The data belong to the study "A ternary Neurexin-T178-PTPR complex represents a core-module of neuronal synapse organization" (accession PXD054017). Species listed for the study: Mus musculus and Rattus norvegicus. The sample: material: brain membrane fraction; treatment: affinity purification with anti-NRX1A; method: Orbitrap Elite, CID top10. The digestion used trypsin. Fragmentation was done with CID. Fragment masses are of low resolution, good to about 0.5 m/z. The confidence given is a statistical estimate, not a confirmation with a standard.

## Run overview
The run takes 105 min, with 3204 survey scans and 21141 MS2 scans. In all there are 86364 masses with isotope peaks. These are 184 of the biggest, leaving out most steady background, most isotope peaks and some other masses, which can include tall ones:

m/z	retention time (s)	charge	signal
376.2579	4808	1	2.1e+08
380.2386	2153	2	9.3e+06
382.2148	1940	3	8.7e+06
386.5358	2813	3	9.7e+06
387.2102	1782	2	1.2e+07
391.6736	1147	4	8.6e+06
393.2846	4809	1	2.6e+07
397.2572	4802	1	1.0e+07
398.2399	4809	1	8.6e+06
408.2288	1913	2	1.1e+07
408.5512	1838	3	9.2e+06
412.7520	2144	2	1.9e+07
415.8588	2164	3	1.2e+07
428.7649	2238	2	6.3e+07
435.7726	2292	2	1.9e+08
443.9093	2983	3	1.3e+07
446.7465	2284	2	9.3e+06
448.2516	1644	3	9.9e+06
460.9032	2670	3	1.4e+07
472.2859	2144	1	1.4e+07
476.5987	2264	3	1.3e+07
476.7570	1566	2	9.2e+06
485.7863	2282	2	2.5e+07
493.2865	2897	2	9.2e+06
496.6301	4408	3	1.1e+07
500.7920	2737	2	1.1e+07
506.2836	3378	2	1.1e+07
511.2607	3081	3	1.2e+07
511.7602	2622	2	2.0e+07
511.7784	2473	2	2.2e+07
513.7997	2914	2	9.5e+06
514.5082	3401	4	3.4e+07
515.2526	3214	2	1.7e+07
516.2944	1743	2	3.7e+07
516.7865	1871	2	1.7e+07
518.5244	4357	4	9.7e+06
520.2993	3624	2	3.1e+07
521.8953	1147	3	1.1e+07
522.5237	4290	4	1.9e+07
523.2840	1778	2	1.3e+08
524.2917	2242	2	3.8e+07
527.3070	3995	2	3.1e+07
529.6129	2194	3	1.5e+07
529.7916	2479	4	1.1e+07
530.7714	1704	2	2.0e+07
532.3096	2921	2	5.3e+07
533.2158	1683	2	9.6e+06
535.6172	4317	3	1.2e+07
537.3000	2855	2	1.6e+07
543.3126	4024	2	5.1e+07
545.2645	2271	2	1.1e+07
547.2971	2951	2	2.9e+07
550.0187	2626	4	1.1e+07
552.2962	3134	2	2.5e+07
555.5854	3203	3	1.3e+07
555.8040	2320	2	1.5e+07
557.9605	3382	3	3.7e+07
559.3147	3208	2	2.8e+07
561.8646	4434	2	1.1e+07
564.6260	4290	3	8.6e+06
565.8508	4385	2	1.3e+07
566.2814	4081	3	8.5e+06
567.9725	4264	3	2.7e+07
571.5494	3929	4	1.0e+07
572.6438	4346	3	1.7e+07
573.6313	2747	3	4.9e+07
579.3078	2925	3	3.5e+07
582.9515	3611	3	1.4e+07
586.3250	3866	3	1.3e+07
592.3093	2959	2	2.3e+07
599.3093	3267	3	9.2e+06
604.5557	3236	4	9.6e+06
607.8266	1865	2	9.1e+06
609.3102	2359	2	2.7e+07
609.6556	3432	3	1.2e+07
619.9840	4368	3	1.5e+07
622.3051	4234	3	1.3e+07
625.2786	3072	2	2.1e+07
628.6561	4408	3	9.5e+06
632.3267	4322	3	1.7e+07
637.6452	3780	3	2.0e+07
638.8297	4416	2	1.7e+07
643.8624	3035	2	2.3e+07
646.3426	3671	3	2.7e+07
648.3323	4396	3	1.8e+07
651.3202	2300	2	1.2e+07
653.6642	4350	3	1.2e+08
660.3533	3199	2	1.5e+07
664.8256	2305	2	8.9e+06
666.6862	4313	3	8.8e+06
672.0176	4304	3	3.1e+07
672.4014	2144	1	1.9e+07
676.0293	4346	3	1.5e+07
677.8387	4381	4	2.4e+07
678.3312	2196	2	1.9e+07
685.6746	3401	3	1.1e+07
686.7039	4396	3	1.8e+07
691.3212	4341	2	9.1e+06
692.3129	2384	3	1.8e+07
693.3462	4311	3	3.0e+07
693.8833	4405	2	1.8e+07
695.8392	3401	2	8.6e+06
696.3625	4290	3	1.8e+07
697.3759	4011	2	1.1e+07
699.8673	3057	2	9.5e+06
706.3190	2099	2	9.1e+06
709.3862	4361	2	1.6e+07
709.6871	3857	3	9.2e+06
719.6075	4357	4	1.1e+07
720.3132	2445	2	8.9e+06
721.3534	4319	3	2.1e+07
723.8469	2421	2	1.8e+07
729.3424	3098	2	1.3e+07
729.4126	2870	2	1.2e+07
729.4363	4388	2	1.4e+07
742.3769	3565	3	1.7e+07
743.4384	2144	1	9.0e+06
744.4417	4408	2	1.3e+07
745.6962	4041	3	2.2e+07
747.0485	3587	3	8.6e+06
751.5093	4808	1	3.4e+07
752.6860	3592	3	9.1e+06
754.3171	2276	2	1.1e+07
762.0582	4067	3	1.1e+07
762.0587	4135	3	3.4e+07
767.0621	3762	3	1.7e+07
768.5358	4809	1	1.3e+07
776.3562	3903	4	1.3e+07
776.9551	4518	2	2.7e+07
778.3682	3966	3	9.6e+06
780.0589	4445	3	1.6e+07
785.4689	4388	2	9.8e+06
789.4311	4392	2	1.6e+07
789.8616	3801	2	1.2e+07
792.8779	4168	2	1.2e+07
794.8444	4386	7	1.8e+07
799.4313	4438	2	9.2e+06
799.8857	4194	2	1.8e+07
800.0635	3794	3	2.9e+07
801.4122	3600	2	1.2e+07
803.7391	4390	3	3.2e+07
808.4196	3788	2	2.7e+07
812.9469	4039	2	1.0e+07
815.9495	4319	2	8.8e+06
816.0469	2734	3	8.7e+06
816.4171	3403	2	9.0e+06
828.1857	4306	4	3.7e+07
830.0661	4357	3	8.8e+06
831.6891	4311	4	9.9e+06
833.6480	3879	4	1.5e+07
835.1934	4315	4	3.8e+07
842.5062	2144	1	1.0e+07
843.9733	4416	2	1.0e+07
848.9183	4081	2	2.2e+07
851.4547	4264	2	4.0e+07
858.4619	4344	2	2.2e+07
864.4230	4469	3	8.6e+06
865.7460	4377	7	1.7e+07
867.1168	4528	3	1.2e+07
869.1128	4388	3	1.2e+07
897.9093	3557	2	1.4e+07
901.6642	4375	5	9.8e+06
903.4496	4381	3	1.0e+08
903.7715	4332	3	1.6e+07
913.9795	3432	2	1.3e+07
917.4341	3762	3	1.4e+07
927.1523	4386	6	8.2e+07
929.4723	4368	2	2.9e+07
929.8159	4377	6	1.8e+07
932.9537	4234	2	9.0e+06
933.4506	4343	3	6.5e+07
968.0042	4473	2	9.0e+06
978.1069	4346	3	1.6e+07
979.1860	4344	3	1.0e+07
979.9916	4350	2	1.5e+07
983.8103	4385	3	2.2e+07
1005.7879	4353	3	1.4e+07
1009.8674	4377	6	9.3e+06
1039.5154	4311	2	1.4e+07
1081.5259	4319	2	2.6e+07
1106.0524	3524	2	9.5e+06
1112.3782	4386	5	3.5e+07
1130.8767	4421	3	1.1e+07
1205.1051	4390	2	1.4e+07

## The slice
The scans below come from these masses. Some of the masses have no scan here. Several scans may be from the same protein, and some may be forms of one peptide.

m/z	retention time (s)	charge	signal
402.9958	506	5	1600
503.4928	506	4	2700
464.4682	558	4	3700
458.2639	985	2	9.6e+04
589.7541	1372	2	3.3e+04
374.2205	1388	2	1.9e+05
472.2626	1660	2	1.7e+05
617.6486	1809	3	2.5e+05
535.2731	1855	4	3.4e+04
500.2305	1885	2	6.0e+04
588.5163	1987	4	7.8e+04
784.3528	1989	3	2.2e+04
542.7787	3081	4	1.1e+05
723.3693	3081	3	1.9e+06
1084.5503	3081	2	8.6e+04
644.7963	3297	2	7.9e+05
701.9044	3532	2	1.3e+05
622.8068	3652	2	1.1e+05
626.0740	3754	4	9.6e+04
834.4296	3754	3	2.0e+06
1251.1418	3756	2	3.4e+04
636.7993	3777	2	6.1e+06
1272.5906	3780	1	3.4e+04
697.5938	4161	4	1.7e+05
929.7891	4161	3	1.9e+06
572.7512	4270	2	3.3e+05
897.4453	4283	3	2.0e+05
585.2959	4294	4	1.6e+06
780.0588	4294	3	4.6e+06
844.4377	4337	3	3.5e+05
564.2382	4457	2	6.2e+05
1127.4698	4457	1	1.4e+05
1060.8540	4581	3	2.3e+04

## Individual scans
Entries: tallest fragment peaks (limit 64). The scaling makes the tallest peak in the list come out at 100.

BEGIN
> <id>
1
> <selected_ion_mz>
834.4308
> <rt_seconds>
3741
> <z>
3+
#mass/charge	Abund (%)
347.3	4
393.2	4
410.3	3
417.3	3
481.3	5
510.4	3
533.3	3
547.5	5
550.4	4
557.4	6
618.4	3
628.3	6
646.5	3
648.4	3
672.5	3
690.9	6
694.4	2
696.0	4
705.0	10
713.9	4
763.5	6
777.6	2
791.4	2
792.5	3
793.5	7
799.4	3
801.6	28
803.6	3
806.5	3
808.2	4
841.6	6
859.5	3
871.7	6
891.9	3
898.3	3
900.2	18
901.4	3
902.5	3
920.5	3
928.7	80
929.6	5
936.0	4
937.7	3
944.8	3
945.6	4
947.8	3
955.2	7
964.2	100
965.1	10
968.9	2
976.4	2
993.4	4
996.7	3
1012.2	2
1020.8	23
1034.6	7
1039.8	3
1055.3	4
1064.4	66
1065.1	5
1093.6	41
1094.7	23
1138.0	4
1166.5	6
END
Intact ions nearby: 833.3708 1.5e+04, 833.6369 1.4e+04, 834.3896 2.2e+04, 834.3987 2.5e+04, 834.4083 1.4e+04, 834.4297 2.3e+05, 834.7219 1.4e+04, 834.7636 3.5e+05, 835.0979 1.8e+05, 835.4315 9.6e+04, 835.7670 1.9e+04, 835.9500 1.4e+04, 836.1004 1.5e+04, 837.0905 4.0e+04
Candidates:
  GLGFSIAGGVGNQHIPGDNSIYVTK: 99%
Labelled peaks: y3 at 347.3 | y4 at 510.4 | b7-H2O at 628.3 | b7 at 646.5 | y12++ at 672.5 | b15++ at 705.0 | y14++ at 793.5 | b10 at 859.5 | y17++ at 900.2 | y18++ at 928.7 | y19++ at 964.2 | y20++ at 1020.8 | y21++ at 1064.4 | y10 at 1093.6 | y10 iso1 at 1094.7

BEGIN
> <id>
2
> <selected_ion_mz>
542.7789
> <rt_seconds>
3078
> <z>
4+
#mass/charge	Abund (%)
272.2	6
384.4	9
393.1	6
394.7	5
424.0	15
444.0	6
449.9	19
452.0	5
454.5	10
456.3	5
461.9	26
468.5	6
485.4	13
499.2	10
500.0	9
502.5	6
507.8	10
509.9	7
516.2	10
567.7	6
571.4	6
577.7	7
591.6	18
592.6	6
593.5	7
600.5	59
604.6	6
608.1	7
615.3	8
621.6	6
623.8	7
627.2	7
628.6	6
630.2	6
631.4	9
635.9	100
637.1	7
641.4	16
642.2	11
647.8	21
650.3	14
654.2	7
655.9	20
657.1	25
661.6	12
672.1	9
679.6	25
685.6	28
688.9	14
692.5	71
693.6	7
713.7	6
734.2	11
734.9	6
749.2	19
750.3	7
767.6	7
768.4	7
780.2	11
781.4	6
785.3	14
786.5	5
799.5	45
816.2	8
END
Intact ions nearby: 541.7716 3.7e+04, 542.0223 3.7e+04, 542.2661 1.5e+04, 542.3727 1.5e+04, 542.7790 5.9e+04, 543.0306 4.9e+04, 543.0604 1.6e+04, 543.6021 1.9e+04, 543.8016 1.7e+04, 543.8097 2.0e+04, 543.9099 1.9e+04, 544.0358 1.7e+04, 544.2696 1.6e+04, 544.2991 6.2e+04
Candidates:
  NAGQTVTIIAQYKPEEYSR: 99%
Labelled peaks: b9++ at 449.9 | b10++ at 485.4 | b6 at 571.4 | y9++ at 600.5 | y10++ at 635.9 | y11++ at 692.5 | y12++ at 749.2 | b8-NH3 at 768.4 | y6 at 780.2 | y6 iso1 at 781.4 | b8 at 785.3 | b8 iso1 at 786.5 | y13++ at 799.5

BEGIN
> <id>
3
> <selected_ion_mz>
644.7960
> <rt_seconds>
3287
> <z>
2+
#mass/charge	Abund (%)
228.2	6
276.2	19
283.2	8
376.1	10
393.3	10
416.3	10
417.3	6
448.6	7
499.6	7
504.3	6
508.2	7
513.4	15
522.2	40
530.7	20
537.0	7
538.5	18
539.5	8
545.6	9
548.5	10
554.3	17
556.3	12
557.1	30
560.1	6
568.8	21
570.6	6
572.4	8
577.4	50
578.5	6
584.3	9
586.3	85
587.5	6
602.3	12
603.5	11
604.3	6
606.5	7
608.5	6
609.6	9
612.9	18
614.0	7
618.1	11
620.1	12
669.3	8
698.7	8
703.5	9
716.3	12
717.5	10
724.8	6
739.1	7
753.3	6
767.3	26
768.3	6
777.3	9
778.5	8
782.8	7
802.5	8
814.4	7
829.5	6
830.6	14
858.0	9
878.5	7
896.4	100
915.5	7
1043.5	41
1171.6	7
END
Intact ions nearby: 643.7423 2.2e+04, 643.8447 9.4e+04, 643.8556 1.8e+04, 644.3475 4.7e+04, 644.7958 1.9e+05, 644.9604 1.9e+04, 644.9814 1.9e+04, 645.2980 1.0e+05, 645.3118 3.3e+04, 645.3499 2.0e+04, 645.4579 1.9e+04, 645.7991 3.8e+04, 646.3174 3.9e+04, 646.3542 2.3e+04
Candidates:
  KQTDM[Oxidation]FEFQV: 99%
Labelled peaks: y2-H2O at 228.2 | y3-NH3 at 376.1 | y3 at 393.3 | y4-H2O at 504.3 | y4 at 522.2 | b9-H2O++ at 577.4 | b9++ at 586.3 | b5-H2O at 602.3 | b5 at 620.1 | y5 at 669.3 | b6 at 767.3 | b6 iso1 at 768.3 | b7-H2O at 878.5 | b7 at 896.4 | b8 at 1043.5 | b9 at 1171.6

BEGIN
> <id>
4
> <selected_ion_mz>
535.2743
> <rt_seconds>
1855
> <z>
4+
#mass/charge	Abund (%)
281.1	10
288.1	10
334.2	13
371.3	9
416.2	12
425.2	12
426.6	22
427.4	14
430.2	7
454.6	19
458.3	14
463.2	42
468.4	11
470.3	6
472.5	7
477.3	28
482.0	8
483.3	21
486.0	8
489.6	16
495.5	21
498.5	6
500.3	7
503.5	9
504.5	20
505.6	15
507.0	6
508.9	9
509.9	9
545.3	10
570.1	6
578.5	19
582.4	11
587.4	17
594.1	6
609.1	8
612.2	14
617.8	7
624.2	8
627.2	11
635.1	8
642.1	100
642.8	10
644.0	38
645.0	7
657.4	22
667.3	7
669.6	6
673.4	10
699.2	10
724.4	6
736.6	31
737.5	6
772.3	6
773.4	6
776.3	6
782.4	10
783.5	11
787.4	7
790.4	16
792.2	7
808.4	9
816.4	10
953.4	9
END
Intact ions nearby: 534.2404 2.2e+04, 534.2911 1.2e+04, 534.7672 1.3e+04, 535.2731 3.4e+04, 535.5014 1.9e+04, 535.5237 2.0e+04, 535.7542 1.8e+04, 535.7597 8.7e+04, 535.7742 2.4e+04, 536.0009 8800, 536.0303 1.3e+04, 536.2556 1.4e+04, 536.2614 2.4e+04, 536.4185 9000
Candidates:
  MRHLEGQLEEKNQELQR: 99%
Labelled peaks: b2 at 288.1 | b5++ at 334.2 | y3 at 416.2 | b3 at 425.2 | y7++ at 458.3 | y11+++ at 472.5 | b8++ at 483.3 | y4 at 545.3 | y9++ at 587.4 | y15+++ at 617.8 | y10++ at 644.0 | b5 at 667.3 | y5 at 673.4 | b6 at 724.4 | y12++ at 736.6 | y6 at 787.4

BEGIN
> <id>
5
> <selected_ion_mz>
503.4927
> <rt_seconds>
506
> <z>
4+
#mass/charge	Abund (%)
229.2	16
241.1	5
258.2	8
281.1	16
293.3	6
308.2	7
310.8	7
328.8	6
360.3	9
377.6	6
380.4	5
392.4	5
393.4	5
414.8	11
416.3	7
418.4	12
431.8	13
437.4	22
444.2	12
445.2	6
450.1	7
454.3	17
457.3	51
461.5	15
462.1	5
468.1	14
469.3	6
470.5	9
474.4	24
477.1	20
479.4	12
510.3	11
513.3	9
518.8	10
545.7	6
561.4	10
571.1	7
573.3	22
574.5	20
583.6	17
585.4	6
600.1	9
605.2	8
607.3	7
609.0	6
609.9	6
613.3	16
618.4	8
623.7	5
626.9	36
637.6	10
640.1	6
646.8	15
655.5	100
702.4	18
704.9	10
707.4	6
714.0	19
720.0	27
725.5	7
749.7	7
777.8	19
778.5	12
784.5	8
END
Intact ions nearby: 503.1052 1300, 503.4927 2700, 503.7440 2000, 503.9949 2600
Candidates:
  TRGEEEGSENHAEKPGKR: 99%
Labelled peaks: b2-NH3 at 241.1 | b2 at 258.2 | y3 at 360.3 | y11+++ at 418.4 | y12+++ at 437.4 | b4 at 444.2 | y4 at 457.3 | y9++ at 518.8 | b5 at 573.3 | y10++ at 583.6 | y5 at 585.4 | y11++ at 626.9 | y17+++ at 637.6 | y12++ at 655.5 | b6 at 702.4 | b13++ at 714.0 | y13++ at 720.0 | b14++ at 777.8 | y14++ at 784.5

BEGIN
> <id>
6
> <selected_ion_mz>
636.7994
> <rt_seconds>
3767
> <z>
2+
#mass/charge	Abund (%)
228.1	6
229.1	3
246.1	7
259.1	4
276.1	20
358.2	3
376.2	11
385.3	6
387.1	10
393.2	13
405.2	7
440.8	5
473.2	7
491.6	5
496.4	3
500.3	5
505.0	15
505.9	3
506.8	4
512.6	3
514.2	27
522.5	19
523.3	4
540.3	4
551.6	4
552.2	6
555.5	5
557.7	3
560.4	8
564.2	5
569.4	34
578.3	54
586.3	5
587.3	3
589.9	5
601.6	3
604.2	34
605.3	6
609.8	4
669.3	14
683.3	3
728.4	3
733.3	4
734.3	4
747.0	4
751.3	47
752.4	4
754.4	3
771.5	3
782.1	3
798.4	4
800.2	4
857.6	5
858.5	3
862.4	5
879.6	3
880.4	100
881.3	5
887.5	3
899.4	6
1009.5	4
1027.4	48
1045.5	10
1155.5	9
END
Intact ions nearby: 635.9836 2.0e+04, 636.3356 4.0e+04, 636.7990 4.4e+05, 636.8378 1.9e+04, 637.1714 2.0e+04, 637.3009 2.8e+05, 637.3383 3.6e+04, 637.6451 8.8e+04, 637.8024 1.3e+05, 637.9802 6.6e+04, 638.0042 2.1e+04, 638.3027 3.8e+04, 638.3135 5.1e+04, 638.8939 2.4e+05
Against scan 3, the neutral mass is about 15.99 Da lighter. Shared peaks include that scan's y3 and y5. Shifted by that mass: scan 3's b5 to 604.2, b6 to 751.3, b7 to 880.4, b8 to 1027.4, b9 to 1155.5.
Candidates:
  KQTDMFEFQV: 99%
Labelled peaks: y2-H2O at 228.1 | y2 at 246.1 | b3 at 358.2 | y3-NH3 or b6++ at 376.2 | y3 at 393.2 | b4 at 473.2 | b8++ at 514.2 | b9-H2O++ at 569.4 | b9++ at 578.3 | b5 at 604.2 | b5 iso1 at 605.3 | y5 at 669.3 | b6-H2O at 733.3 | b6 at 751.3 | b6 iso1 at 752.4 | b7-H2O at 862.4 | b7 at 880.4 | b7 iso1 at 881.3 | b8-H2O at 1009.5 | b8 at 1027.4 | b9 at 1155.5

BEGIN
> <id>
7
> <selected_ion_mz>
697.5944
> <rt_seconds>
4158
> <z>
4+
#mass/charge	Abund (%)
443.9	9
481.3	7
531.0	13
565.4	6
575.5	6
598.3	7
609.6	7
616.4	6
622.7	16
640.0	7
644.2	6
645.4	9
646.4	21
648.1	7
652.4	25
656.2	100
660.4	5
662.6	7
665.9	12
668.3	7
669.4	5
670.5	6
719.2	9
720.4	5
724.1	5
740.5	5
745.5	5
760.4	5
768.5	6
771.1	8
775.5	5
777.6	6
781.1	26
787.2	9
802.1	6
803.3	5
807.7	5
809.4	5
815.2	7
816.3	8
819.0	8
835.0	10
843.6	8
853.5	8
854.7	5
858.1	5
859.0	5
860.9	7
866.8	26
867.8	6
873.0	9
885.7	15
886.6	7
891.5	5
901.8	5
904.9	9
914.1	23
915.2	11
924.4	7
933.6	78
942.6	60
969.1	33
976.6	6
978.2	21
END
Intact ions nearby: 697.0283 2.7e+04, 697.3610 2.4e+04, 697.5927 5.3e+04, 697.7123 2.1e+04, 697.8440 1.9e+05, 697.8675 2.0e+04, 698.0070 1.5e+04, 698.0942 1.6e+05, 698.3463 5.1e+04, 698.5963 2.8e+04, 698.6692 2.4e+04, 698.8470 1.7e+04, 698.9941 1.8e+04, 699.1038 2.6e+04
Candidates:
  GNSGLGFSIAGGTDNPHIGDDPSIFITK: 90%
Labelled peaks: b15-H2O++ at 665.9 | y21+++ at 719.2 | y23+++ at 787.2 | y15++ at 835.0 | y26+++ at 873.0 | y16++ at 885.7 | y17++ at 914.1 | y18-H2O++ or a11 at 933.6 | y18++ at 942.6 | y19-H2O++ at 969.1 | y19++ at 978.2

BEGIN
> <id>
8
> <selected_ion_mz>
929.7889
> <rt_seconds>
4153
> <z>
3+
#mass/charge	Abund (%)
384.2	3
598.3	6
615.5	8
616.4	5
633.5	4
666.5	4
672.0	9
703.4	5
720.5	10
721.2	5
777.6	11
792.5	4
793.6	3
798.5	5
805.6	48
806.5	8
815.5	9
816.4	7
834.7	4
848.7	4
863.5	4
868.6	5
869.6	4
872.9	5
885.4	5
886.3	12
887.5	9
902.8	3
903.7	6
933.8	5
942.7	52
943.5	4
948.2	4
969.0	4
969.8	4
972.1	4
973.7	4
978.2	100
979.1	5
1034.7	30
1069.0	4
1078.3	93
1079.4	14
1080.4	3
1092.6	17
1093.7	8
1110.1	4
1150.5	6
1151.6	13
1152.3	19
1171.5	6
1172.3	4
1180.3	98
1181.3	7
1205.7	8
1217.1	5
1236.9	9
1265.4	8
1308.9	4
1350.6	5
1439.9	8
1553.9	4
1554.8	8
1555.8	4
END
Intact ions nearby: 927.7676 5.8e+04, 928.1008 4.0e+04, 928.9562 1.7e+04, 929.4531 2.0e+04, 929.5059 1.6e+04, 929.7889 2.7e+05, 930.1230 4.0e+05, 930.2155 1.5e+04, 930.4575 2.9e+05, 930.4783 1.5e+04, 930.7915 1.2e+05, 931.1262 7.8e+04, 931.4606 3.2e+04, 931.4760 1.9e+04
Same neutral mass as scan 7, in a different charge state and at about the same time. Shared peaks include scan 7's y16++, y18++ and y19++.
Candidates:
  GNSGLGFSIAGGTDNPHIGDDPSIFITK: 99%
Labelled peaks: b7 at 633.5 | y12++ at 672.0 | b8-NH3 at 703.4 | b8 or y13++ at 720.5 | y14++ at 777.6 | y7 at 805.6 | y7 iso1 at 806.5 | b9-H2O at 815.5 | b18++ at 848.7 | y16++ at 885.4 | y18++ at 942.7 | b11-H2O at 943.5 | y19++ at 978.2 | y20++ at 1034.7 | y21++ at 1078.3 | y10 at 1092.6 | y10 iso1 at 1093.7 | y22++ at 1151.6 | y23++ at 1180.3 | y11 at 1205.7 | y24++ at 1236.9 | y25++ at 1265.4 | y26++ at 1308.9 | y13 at 1439.9 | y14 at 1553.9

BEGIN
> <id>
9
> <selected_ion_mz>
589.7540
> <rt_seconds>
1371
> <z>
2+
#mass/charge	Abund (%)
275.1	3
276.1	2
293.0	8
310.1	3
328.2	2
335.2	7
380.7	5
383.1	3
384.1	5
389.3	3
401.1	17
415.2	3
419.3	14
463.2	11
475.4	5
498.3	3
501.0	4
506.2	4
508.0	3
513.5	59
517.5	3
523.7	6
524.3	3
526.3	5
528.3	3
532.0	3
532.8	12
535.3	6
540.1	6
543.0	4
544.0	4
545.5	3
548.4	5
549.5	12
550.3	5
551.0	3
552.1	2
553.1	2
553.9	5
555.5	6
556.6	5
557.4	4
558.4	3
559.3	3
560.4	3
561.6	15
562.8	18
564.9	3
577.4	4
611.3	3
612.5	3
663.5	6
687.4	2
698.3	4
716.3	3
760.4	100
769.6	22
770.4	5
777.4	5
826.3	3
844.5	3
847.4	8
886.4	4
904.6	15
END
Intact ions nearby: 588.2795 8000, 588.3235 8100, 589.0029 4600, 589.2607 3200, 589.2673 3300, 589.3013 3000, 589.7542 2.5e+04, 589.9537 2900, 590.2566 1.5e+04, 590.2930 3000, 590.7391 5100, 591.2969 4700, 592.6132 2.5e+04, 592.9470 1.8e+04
Candidates:
  GGC[Carbamidomethyl]GSPSLQC[Carbamidomethyl]R: 99%
Labelled peaks: b3 at 275.1 | y2 at 335.2 | b5-H2O at 401.1 | b5 at 419.3 | y3 at 463.2 | b6-H2O at 498.3 | y9++ at 532.8 | y4-NH3 at 559.3 | y10++ at 561.6 | y5 at 663.5 | b8-H2O at 698.3 | b8 at 716.3 | y6 at 760.4 | b9-H2O at 826.3 | b9 at 844.5 | y7 at 847.4 | y8-H2O at 886.4 | y8 at 904.6

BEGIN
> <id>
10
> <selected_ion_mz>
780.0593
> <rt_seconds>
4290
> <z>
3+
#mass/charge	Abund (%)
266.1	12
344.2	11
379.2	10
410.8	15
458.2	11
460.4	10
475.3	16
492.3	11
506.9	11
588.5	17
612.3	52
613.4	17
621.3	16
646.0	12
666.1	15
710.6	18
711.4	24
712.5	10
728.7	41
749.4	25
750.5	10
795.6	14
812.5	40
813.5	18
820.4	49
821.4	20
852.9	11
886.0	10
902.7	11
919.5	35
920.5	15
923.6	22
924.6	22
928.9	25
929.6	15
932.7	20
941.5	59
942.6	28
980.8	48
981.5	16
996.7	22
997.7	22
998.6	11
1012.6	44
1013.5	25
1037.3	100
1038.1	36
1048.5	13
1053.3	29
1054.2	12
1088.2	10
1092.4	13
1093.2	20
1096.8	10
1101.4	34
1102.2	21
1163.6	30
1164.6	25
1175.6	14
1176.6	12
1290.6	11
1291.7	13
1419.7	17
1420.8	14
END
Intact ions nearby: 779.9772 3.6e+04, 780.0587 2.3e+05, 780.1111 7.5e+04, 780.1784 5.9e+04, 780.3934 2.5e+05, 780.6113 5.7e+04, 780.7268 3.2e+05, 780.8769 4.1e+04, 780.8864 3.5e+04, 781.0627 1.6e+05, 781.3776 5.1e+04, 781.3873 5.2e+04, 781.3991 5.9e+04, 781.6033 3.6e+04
Candidates:
  HQILEQAVEDYAETVHQLSK: 99%
Labelled peaks: b2 at 266.1 | b3 at 379.2 | b7++ at 410.8 | b8++ at 460.4 | y4 at 475.3 | b4 at 492.3 | y9++ or y13+++ at 506.9 | y10++ at 588.5 | y5 at 612.3 | y5 iso1 at 613.4 | b5 at 621.3 | y11++ at 646.0 | y12++ at 710.6 | y6 at 711.4 | y6 iso1 at 712.5 | b6 at 749.4 | b6 iso1 at 750.5 | y14++ at 795.6 | y7 at 812.5 | y7 iso1 at 813.5 | b7 at 820.4 | b7 iso1 at 821.4 | b8 at 919.5 | b8 iso1 at 920.5 | b16++ at 932.7 | y8 at 941.5 | y8 iso1 at 942.6 | y17++ at 980.8 | b17++ at 996.7 | y9 at 1012.6 | y9 iso1 at 1013.5 | y18++ at 1037.3 | b9 at 1048.5 | b18++ at 1053.3 | b19++ at 1096.8 | y19++ at 1101.4 | b10 at 1163.6 | b10 iso1 at 1164.6 | y10 at 1175.6 | y10 iso1 at 1176.6 | y11 at 1290.6 | y12 at 1419.7 | y12 iso1 at 1420.8

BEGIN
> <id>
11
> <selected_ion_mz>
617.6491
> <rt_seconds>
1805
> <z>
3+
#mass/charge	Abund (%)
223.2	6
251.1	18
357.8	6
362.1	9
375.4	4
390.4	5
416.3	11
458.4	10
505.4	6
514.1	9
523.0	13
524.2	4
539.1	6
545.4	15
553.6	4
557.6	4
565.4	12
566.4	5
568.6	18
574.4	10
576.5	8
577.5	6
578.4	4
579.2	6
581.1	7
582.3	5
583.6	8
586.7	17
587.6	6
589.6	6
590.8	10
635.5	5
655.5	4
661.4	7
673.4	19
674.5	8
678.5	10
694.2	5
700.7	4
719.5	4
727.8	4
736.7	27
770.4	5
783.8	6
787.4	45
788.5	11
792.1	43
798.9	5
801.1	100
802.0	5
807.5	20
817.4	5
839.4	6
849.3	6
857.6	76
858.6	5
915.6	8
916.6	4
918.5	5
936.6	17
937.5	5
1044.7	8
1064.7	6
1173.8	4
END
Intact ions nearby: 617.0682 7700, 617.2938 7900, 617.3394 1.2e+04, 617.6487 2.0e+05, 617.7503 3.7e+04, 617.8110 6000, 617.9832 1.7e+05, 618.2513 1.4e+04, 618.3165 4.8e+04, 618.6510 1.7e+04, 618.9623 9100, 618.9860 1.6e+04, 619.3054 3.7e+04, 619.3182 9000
Relative to scan 4, this peptide measures about 287.14 Da lighter. The peaks in common include that scan's y3, y4, y5, y6, y7++ and y12++.
Candidates:
  HLEGQLEEKNQELQR: 99%
Labelled peaks: a2 at 223.2 | b2 at 251.1 | y3 at 416.3 | y7++ at 458.4 | y8-H2O++ at 514.1 | y8++ at 523.0 | y4 at 545.4 | b5 at 565.4 | b5 iso1 at 566.4 | y5-H2O at 655.5 | b6-NH3 at 661.4 | y5 at 673.4 | y5 iso1 at 674.5 | b6 at 678.5 | y12++ at 736.7 | y6 at 787.4 | y6 iso1 at 788.5 | y13-H2O++ at 792.1 | y13++ at 801.1 | b7 at 807.5 | y14++ at 857.6 | y7 at 915.6 | y7 iso1 at 916.6 | b8-H2O at 918.5 | b8 at 936.6 | b8 iso1 at 937.5 | y8 at 1044.7 | b9 at 1064.7

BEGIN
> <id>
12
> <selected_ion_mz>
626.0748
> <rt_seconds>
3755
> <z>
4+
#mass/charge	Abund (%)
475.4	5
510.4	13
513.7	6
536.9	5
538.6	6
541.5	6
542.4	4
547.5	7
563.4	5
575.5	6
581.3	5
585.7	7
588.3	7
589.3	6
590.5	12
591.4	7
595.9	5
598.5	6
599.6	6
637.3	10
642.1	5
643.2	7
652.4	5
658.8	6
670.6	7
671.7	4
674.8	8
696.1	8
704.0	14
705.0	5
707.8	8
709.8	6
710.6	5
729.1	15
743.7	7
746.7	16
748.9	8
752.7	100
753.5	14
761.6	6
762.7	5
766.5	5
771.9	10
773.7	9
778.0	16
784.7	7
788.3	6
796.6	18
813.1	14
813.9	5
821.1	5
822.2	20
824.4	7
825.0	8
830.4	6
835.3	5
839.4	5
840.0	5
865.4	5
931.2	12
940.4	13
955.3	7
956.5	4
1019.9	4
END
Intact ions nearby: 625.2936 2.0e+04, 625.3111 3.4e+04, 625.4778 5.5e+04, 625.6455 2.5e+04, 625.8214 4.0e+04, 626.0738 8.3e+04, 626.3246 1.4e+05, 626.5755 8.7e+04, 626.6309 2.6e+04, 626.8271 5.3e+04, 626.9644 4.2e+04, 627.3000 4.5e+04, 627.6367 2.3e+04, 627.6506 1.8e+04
Candidates:
  GLGFSIAGGVGNQHIPGDNSIYVTK: 90%
Labelled peaks: y4 at 510.4 | b15-H2O++ at 696.1 | y23+++ at 778.0 | y15-H2O++ at 813.1 | y15++ at 822.2 | y7 at 824.4 | b20-H2O++ at 931.2 | b20++ at 940.4

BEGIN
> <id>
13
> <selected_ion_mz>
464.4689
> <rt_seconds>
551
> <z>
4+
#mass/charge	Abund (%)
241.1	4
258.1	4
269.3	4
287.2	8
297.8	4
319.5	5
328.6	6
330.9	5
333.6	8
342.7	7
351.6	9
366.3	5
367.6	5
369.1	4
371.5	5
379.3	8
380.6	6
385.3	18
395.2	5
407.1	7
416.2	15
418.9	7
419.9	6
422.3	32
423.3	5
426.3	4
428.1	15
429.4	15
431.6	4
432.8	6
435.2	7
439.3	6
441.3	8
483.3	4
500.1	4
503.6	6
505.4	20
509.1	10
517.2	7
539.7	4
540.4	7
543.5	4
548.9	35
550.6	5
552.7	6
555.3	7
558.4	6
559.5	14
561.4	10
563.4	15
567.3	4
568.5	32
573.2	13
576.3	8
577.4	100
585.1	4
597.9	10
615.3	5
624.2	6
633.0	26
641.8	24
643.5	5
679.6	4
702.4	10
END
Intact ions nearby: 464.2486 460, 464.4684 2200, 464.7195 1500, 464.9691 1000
Compared with scan 5, this peptide measures about 156.10 Da lighter. Shared peaks include scan 5's b2, b5 and b6. Moved by the same mass, divided by the ion's charge: that scan's y5 to 429.4 (y4 here), y10++ to 505.4 (y9++ here), y11++ to 548.9 (y10++ here), y12++ to 577.4 (y11++ here), y13++ to 641.8 (y12++ here).
Candidates:
  TRGEEEGSENHAEKPGK: 99%
Labelled peaks: b2 at 258.1 | a3 or b5++ at 287.2 | b6++ at 351.6 | y4 at 429.4 | y9++ at 505.4 | y10++ at 548.9 | y5 at 558.4 | y11-H2O++ at 568.5 | b5 at 573.2 | y11++ at 577.4 | y12-H2O++ at 633.0 | y12++ at 641.8 | b6 at 702.4

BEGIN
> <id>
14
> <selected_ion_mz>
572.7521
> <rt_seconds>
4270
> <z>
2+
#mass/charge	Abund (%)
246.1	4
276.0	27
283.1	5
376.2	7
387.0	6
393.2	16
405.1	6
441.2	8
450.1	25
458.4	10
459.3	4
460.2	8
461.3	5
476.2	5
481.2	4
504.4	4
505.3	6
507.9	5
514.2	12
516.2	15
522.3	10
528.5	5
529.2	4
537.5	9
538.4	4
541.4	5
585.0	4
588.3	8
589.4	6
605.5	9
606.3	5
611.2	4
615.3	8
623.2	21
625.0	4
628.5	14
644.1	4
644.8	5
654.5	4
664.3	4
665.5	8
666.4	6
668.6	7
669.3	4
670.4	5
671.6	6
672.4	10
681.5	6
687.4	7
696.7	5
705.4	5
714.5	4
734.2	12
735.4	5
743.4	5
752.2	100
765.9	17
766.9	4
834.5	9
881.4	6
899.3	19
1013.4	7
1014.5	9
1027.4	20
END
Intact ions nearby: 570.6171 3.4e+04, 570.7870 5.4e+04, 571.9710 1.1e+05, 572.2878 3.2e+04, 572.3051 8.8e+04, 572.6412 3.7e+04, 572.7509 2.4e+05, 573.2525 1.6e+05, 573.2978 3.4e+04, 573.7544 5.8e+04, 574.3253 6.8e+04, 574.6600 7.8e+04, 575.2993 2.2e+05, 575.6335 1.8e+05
Relative to scan 6, this peptide measures about 128.09 Da lighter. The peaks in common include scan 6's y2, y3 and y5. Moved by the same mass: that scan's b5 to 476.2 (b4 here), b6 to 623.2 (b5 here), b7 to 752.2 (b6 here), b8 to 899.3 (b7 here), b9 to 1027.4 (b8 here).
Candidates:
  QTDMFEFQV: 98%
Labelled peaks: y2 at 246.1 | y3-NH3 at 376.2 | y3 at 393.2 | b4 at 476.2 | y4 at 522.3 | b5 at 623.2 | y5 at 669.3 | b6-H2O at 734.2 | b6 at 752.2 | b7 at 899.3 | b8 at 1027.4

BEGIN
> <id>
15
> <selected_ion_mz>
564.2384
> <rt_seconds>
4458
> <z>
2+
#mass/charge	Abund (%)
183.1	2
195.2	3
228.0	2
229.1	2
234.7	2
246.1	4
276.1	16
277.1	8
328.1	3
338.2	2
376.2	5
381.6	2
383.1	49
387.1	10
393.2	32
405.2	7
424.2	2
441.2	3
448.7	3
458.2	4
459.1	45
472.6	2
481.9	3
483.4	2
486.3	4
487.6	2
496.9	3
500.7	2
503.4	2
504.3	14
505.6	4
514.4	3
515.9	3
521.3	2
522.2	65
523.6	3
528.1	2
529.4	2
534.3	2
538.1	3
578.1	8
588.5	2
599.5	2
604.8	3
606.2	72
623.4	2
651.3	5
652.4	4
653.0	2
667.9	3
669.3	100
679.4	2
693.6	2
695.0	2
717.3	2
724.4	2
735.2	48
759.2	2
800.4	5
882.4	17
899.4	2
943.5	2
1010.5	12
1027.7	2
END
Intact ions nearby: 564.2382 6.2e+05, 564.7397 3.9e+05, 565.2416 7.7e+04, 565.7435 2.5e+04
Relative to scan 14, the neutral mass is about 17.03 Da lighter. Shared peaks include that scan's y2, y3, y4 and y5. Shifted by that mass: scan 14's b4 to 459.1, b5 to 606.2, b6 to 735.2, b7 to 882.4, b8 to 1010.5.
Candidates:
  [Gln->pyro-Glu]-QTDMFEFQV: 99%
Labelled peaks: b2-H2O at 195.2 | y2-NH3 at 229.1 | y2 at 246.1 | b3 at 328.1 | y3-NH3 at 376.2 | y3 at 393.2 | b4-H2O at 441.2 | b4 at 459.1 | y4-H2O at 504.3 | y4 at 522.2 | a5 at 578.1 | b5 at 606.2 | y5-H2O at 651.3 | y5 at 669.3 | b6-H2O at 717.3 | b6 at 735.2 | y6 at 800.4 | b7 at 882.4 | b8 at 1010.5

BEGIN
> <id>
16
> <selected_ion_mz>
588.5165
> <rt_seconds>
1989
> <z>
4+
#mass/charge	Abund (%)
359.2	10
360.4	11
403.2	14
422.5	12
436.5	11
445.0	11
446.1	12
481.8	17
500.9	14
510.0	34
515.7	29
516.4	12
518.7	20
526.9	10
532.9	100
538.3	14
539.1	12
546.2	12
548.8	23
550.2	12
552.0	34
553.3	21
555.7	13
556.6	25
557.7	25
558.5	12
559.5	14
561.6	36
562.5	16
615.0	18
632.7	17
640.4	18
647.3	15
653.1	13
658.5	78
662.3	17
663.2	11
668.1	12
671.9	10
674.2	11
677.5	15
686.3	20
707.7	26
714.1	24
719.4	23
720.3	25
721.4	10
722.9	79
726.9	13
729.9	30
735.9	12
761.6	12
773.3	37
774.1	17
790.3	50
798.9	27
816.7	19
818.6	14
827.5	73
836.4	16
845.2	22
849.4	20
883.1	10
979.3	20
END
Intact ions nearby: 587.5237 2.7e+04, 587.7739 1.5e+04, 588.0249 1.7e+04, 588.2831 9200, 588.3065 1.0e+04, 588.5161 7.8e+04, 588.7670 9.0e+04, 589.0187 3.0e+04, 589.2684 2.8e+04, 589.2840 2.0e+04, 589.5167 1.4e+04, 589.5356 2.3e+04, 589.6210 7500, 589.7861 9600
Candidates:
  KMVSSEGSTESEHLEGMEAGQK: 99%
Labelled peaks: b3 at 359.2 | b7++ at 360.4 | y4 at 403.2 | b4 at 446.1 | y11++ at 615.0 | y12++ at 658.5 | b6 at 662.3 | b7 at 719.4 | y7 at 720.3 | y7 iso1 at 721.4 | y13++ at 722.9 | y14++ at 773.3 | b15++ or y15++ at 816.7 | y8 at 849.4

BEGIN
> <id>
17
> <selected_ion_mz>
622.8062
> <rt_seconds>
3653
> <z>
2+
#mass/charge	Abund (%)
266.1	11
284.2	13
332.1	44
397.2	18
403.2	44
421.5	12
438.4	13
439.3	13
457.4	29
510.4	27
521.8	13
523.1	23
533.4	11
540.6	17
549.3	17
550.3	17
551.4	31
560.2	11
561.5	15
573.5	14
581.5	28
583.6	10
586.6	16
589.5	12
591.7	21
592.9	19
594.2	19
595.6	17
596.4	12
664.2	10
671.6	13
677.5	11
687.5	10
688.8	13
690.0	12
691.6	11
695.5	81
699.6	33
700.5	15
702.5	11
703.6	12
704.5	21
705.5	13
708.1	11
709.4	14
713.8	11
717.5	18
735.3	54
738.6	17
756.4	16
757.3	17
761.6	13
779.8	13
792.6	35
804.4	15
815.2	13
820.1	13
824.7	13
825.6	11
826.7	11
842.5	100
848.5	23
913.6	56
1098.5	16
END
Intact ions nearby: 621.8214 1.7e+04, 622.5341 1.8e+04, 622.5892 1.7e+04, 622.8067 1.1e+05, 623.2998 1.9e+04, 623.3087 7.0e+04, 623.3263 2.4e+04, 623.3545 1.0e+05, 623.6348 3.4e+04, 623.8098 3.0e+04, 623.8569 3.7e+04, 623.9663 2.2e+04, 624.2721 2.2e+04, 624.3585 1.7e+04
Candidates:
  [Formyl]-DGMAFNALIHK: 90%
Labelled peaks: y2 at 284.2 | b3 at 332.1 | y3 at 397.2 | b4 at 403.2 | y8++ at 457.4 | y4 at 510.4 | y9++ at 523.1 | y10++ at 551.4 | y5 at 581.5 | y6 at 695.5 | b7 at 735.3 | y7 at 842.5 | b8 at 848.5 | y8 at 913.6 | b10 at 1098.5

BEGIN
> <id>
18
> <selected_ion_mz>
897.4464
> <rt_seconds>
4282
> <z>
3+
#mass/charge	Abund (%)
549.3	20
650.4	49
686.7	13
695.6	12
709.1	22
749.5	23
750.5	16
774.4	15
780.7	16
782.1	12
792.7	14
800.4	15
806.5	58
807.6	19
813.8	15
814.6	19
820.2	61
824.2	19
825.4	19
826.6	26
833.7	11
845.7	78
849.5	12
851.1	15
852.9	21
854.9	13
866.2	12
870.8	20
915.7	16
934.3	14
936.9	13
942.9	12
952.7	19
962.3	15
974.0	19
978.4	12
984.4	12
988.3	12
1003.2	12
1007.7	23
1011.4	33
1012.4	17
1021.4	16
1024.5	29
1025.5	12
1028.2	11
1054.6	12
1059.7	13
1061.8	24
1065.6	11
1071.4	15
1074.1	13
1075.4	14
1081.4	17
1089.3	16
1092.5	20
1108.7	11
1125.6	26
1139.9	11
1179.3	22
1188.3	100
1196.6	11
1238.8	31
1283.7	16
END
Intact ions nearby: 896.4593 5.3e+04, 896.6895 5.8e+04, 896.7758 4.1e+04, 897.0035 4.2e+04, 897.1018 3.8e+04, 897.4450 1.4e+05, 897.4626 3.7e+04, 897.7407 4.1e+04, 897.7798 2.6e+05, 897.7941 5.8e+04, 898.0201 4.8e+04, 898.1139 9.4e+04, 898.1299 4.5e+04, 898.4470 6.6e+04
Candidates:
  LTTPTYGDLNHLVS[Dehydrated]ATMSGVTTC[Carbamidomethyl]LR: 35%
  LTTPTYGD[Dehydrated]LNHLVSATMSGVTTC[Carbamidomethyl]LR: 25%
  LTTPT[Dehydrated]YGDLNHLVSATMSGVTTC[Carbamidomethyl]LR: 10%
The peaks do not settle the modification site.
Labelled peaks (top candidate): y4 at 549.3 | y5 at 650.4 | y6 at 749.5 | y7 at 806.5 | y7 iso1 at 807.6 | b18++ at 942.9 | y19++ at 1007.7 | y9 at 1024.5 | y9 iso1 at 1025.5 | y20++ at 1089.3 | y10 at 1125.6 | y21++ at 1139.9 | y22++ at 1188.3 | y11 at 1196.6 | y23++ at 1238.8

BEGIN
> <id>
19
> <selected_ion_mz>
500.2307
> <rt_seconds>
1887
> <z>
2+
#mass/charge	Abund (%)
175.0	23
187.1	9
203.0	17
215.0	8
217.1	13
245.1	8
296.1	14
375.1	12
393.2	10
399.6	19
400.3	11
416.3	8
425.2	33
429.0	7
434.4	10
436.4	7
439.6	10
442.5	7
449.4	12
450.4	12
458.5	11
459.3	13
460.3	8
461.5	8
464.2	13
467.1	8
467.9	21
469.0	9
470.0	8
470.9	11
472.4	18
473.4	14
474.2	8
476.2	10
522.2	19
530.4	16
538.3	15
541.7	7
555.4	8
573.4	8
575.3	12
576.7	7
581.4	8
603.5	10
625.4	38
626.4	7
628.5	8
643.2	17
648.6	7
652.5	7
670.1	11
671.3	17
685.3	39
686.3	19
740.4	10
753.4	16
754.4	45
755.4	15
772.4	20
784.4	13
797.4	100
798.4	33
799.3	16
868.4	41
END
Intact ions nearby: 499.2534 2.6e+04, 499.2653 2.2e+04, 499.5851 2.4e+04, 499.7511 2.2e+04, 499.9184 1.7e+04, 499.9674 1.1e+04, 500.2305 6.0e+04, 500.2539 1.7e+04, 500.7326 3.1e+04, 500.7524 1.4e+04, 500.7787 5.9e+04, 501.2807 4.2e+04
Candidates:
  MAGDSLYSR: 99%
Labelled peaks: a2 or y1 at 175.0 | b2 at 203.0 | y2-NH3 at 245.1 | b4 at 375.1 | y3 at 425.2 | y4 at 538.3 | b6 at 575.3 | y5 at 625.4 | y5 iso1 at 626.4 | y6 at 740.4 | y7 at 797.4 | y7 iso1 at 798.4 | y8 at 868.4

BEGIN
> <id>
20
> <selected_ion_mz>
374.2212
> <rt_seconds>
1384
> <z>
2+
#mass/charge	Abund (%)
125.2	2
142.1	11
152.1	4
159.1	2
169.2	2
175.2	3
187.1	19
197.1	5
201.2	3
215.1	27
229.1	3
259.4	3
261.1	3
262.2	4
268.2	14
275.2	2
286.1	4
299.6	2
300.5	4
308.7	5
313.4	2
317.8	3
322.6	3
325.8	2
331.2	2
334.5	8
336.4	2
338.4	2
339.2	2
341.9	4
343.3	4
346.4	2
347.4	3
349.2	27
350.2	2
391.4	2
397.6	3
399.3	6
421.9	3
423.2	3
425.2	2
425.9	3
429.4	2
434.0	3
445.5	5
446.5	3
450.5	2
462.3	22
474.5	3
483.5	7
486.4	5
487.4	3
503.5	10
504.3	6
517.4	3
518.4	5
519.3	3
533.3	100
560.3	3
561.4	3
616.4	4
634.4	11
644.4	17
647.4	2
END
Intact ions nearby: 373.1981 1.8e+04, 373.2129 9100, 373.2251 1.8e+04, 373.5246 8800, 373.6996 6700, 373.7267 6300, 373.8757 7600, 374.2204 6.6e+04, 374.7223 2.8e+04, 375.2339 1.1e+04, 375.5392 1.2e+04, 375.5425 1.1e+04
Candidates:
  LTALSSR: 99%
Labelled peaks: y1 at 175.2 | a2 at 187.1 | b2-H2O at 197.1 | b2 at 215.1 | y2 at 262.2 | b3-H2O at 268.2 | b3 at 286.1 | y3-H2O at 331.2 | y3 at 349.2 | y3 iso1 at 350.2 | b4 at 399.3 | y4 at 462.3 | b5 at 486.4 | y5 at 533.3 | y6-H2O at 616.4 | y6 at 634.4

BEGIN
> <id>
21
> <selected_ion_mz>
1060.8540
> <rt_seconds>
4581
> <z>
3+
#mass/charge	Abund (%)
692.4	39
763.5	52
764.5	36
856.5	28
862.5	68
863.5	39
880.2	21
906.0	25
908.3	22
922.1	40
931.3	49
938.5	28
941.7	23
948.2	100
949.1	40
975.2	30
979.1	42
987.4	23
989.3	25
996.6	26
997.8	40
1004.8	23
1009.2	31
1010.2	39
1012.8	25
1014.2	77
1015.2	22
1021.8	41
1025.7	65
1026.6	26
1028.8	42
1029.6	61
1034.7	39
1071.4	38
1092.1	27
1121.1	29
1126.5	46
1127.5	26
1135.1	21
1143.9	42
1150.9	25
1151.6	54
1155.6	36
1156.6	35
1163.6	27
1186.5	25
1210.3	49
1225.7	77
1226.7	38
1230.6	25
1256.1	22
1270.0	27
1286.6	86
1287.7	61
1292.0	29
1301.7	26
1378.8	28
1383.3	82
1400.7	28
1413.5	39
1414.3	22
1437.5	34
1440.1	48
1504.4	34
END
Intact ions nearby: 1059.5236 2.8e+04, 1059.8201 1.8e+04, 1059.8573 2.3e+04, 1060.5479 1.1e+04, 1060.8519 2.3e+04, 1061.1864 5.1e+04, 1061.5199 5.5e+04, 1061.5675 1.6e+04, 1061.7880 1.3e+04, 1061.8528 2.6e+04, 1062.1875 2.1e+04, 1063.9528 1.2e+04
Candidates:
  LLEPEDIMVDMPDEQSIVTYVAQFLER: 99%
Labelled peaks: y5 at 692.4 | y6 at 763.5 | y7 at 862.5 | y7 iso1 at 863.5 | b16++ at 922.1 | y16++ at 948.2 | y8 at 1025.7 | y8 iso1 at 1026.6 | y18++ at 1071.4 | y9 at 1126.5 | y9 iso1 at 1127.5 | b10 at 1155.6 | y20++ at 1186.5 | y10 at 1225.7 | y10 iso1 at 1226.7 | b11 at 1286.6 | b11 iso1 at 1287.7 | y24++ at 1413.5

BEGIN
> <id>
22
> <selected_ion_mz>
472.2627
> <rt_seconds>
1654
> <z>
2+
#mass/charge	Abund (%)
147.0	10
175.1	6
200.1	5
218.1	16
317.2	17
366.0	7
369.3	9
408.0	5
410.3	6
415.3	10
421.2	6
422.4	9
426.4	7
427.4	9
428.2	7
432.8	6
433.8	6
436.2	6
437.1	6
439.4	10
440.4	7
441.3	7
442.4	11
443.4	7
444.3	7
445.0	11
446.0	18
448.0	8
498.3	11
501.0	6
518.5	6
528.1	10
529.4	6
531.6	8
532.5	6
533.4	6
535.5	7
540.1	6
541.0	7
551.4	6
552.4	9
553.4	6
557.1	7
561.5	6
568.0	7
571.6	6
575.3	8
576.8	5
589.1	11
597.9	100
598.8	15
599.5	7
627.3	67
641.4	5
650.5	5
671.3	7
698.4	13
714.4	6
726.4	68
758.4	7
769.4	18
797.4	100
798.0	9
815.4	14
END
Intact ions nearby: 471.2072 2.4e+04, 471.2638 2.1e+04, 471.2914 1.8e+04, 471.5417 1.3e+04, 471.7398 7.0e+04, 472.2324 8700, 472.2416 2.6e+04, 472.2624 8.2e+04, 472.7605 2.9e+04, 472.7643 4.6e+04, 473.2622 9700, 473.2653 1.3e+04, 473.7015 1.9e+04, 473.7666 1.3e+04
Candidates:
  [Formyl]-AIREEVAK: 85%
Labelled peaks: y1 at 147.0 | y2 at 218.1 | y3 at 317.2 | b3 at 369.3 | b4 at 498.3 | y5 at 575.3 | b5 at 627.3 | a6 at 698.4 | y6-NH3 at 714.4 | b6 at 726.4 | a7 at 769.4 | b7 at 797.4

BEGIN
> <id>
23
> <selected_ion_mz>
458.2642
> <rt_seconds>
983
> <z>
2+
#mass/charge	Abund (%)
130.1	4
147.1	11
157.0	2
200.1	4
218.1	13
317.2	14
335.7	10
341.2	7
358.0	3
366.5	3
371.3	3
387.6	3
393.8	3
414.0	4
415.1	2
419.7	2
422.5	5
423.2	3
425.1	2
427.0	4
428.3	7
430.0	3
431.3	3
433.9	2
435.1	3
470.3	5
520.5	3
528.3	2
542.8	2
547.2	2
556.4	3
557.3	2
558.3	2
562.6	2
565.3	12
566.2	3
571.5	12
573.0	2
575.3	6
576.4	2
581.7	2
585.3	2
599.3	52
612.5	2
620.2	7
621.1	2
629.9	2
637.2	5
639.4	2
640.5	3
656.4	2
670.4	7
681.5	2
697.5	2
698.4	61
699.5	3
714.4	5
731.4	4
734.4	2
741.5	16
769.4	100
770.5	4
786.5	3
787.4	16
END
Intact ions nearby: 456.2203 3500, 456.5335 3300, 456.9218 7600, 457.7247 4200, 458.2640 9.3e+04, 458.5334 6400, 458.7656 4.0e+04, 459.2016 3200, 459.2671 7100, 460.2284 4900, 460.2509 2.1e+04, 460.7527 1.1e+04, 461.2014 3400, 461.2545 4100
Compared with scan 22, this peptide measures about 28.00 Da lighter. Recurring here: scan 22's y1, y2, y3 and y5. Moved by the same mass: scan 22's b3 to 341.2, b4 to 470.3, b5 to 599.3, b6 to 698.4, b7 to 769.4.
Candidates:
  AIREEVAK: 99%
Labelled peaks: y1-NH3 at 130.1 | y1 at 147.1 | y2-H2O at 200.1 | y2 at 218.1 | y3 at 317.2 | b3 at 341.2 | y4-H2O at 428.3 | b4 at 470.3 | y5-NH3 at 558.3 | y5 at 575.3 | y5 iso1 at 576.4 | b5 at 599.3 | b6 at 698.4 | b6 iso1 at 699.5 | y6-NH3 at 714.4 | y6 at 731.4 | a7 at 741.5 | b7 at 769.4 | b7 iso1 at 770.5

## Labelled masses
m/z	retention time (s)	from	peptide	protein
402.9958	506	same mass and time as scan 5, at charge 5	TRGEEEGSENHAEKPGKR	Clmn
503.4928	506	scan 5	TRGEEEGSENHAEKPGKR	Clmn
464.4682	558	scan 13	TRGEEEGSENHAEKPGK	Clmn
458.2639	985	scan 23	AIREEVAK	RIKEN cDNA D430041D05 gene (A0A2R8VKG2)
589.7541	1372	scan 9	GGC[Carbamidomethyl]GSPSLQC[Carbamidomethyl]R	Prag1
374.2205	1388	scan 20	LTALSSR	Ppfia2
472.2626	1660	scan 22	[Formyl]-AIREEVAK	RIKEN cDNA D430041D05 gene (A0A2R8VKG2)
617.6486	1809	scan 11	HLEGQLEEKNQELQR	Ppfia2
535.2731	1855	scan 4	MRHLEGQLEEKNQELQR	Ppfia2
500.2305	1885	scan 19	MAGDSLYSR	Ablim2
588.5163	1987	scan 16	KMVSSEGSTESEHLEGMEAGQK	Ppfia2
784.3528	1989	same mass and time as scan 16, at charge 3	KMVSSEGSTESEHLEGMEAGQK	Ppfia2
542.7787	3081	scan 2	NAGQTVTIIAQYKPEEYSR	Dlg4
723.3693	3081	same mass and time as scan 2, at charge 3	NAGQTVTIIAQYKPEEYSR	Dlg4
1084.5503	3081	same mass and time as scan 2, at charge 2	NAGQTVTIIAQYKPEEYSR	Dlg4
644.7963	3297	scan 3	KQTDM[Oxidation]FEFQV	RIKEN cDNA D430041D05 gene (A0A2R8VKG2)
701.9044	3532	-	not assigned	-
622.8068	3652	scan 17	[Formyl]-DGMAFNALIHK	Sptbn1
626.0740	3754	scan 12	GLGFSIAGGVGNQHIPGDNSIYVTK	Dlg4 (or a close relative)
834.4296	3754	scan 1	GLGFSIAGGVGNQHIPGDNSIYVTK	Dlg4 (or a close relative)
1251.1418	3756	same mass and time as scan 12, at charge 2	GLGFSIAGGVGNQHIPGDNSIYVTK	Dlg4 (or a close relative)
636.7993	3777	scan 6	KQTDMFEFQV	RIKEN cDNA D430041D05 gene (A0A2R8VKG2)
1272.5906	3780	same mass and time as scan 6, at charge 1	KQTDMFEFQV	RIKEN cDNA D430041D05 gene (A0A2R8VKG2)
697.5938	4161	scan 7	GNSGLGFSIAGGTDNPHIGDDPSIFITK	Dlg4
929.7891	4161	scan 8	GNSGLGFSIAGGTDNPHIGDDPSIFITK	Dlg4
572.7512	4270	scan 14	QTDMFEFQV	RIKEN cDNA D430041D05 gene (A0A2R8VKG2)
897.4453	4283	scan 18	LTTPTYGDLNHLVS[Dehydrated]ATMSGVTTC[Carbamidomethyl]LR (only a guess)	Tubb2a (or a close relative), if the peptide is right
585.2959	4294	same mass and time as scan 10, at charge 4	HQILEQAVEDYAETVHQLSK	Sptbn1
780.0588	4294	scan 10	HQILEQAVEDYAETVHQLSK	Sptbn1
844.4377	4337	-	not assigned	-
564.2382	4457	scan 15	[Gln->pyro-Glu]-QTDMFEFQV	RIKEN cDNA D430041D05 gene (A0A2R8VKG2)
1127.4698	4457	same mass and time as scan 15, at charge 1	[Gln->pyro-Glu]-QTDMFEFQV	RIKEN cDNA D430041D05 gene (A0A2R8VKG2)
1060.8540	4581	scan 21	LLEPEDIMVDMPDEQSIVTYVAQFLER	Clmn

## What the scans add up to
- Scans 1, 2, 7, 8 and 12: 3 peptides of Disks large homolog 4 (Dlg4, Q62108). These scans cover residues 71-98, 169-193 and 381-399 of its 724 residues. 1 of the peptides could also come from a close relative.
- Scans 3, 6, 14, 15, 22 and 23: 3 peptides of RIKEN cDNA D430041D05 gene (D430041D05Rik, A0A2R8VKG2). These scans cover residues 2079-2086 and 2090-2099 of its 2099 residues.
- Scans 4, 11, 16 and 20: 4 peptides of Liprin-alpha-2 (Ppfia2, Q8BSS9). These scans cover residues 229-250, 291-297 and 434-450 of its 1257 residues.
- Scans 5, 13 and 21: 3 peptides of Calmin (Clmn, Q8C5W0). These scans cover residues 263-289 and 600-617 of its 1052 residues.
- Scans 10 and 17: 2 peptides of Spectrin beta chain, non-erythrocytic 1 (Sptbn1, Q62261). These scans cover residues 204-214 and 1634-1653 of its 2363 residues.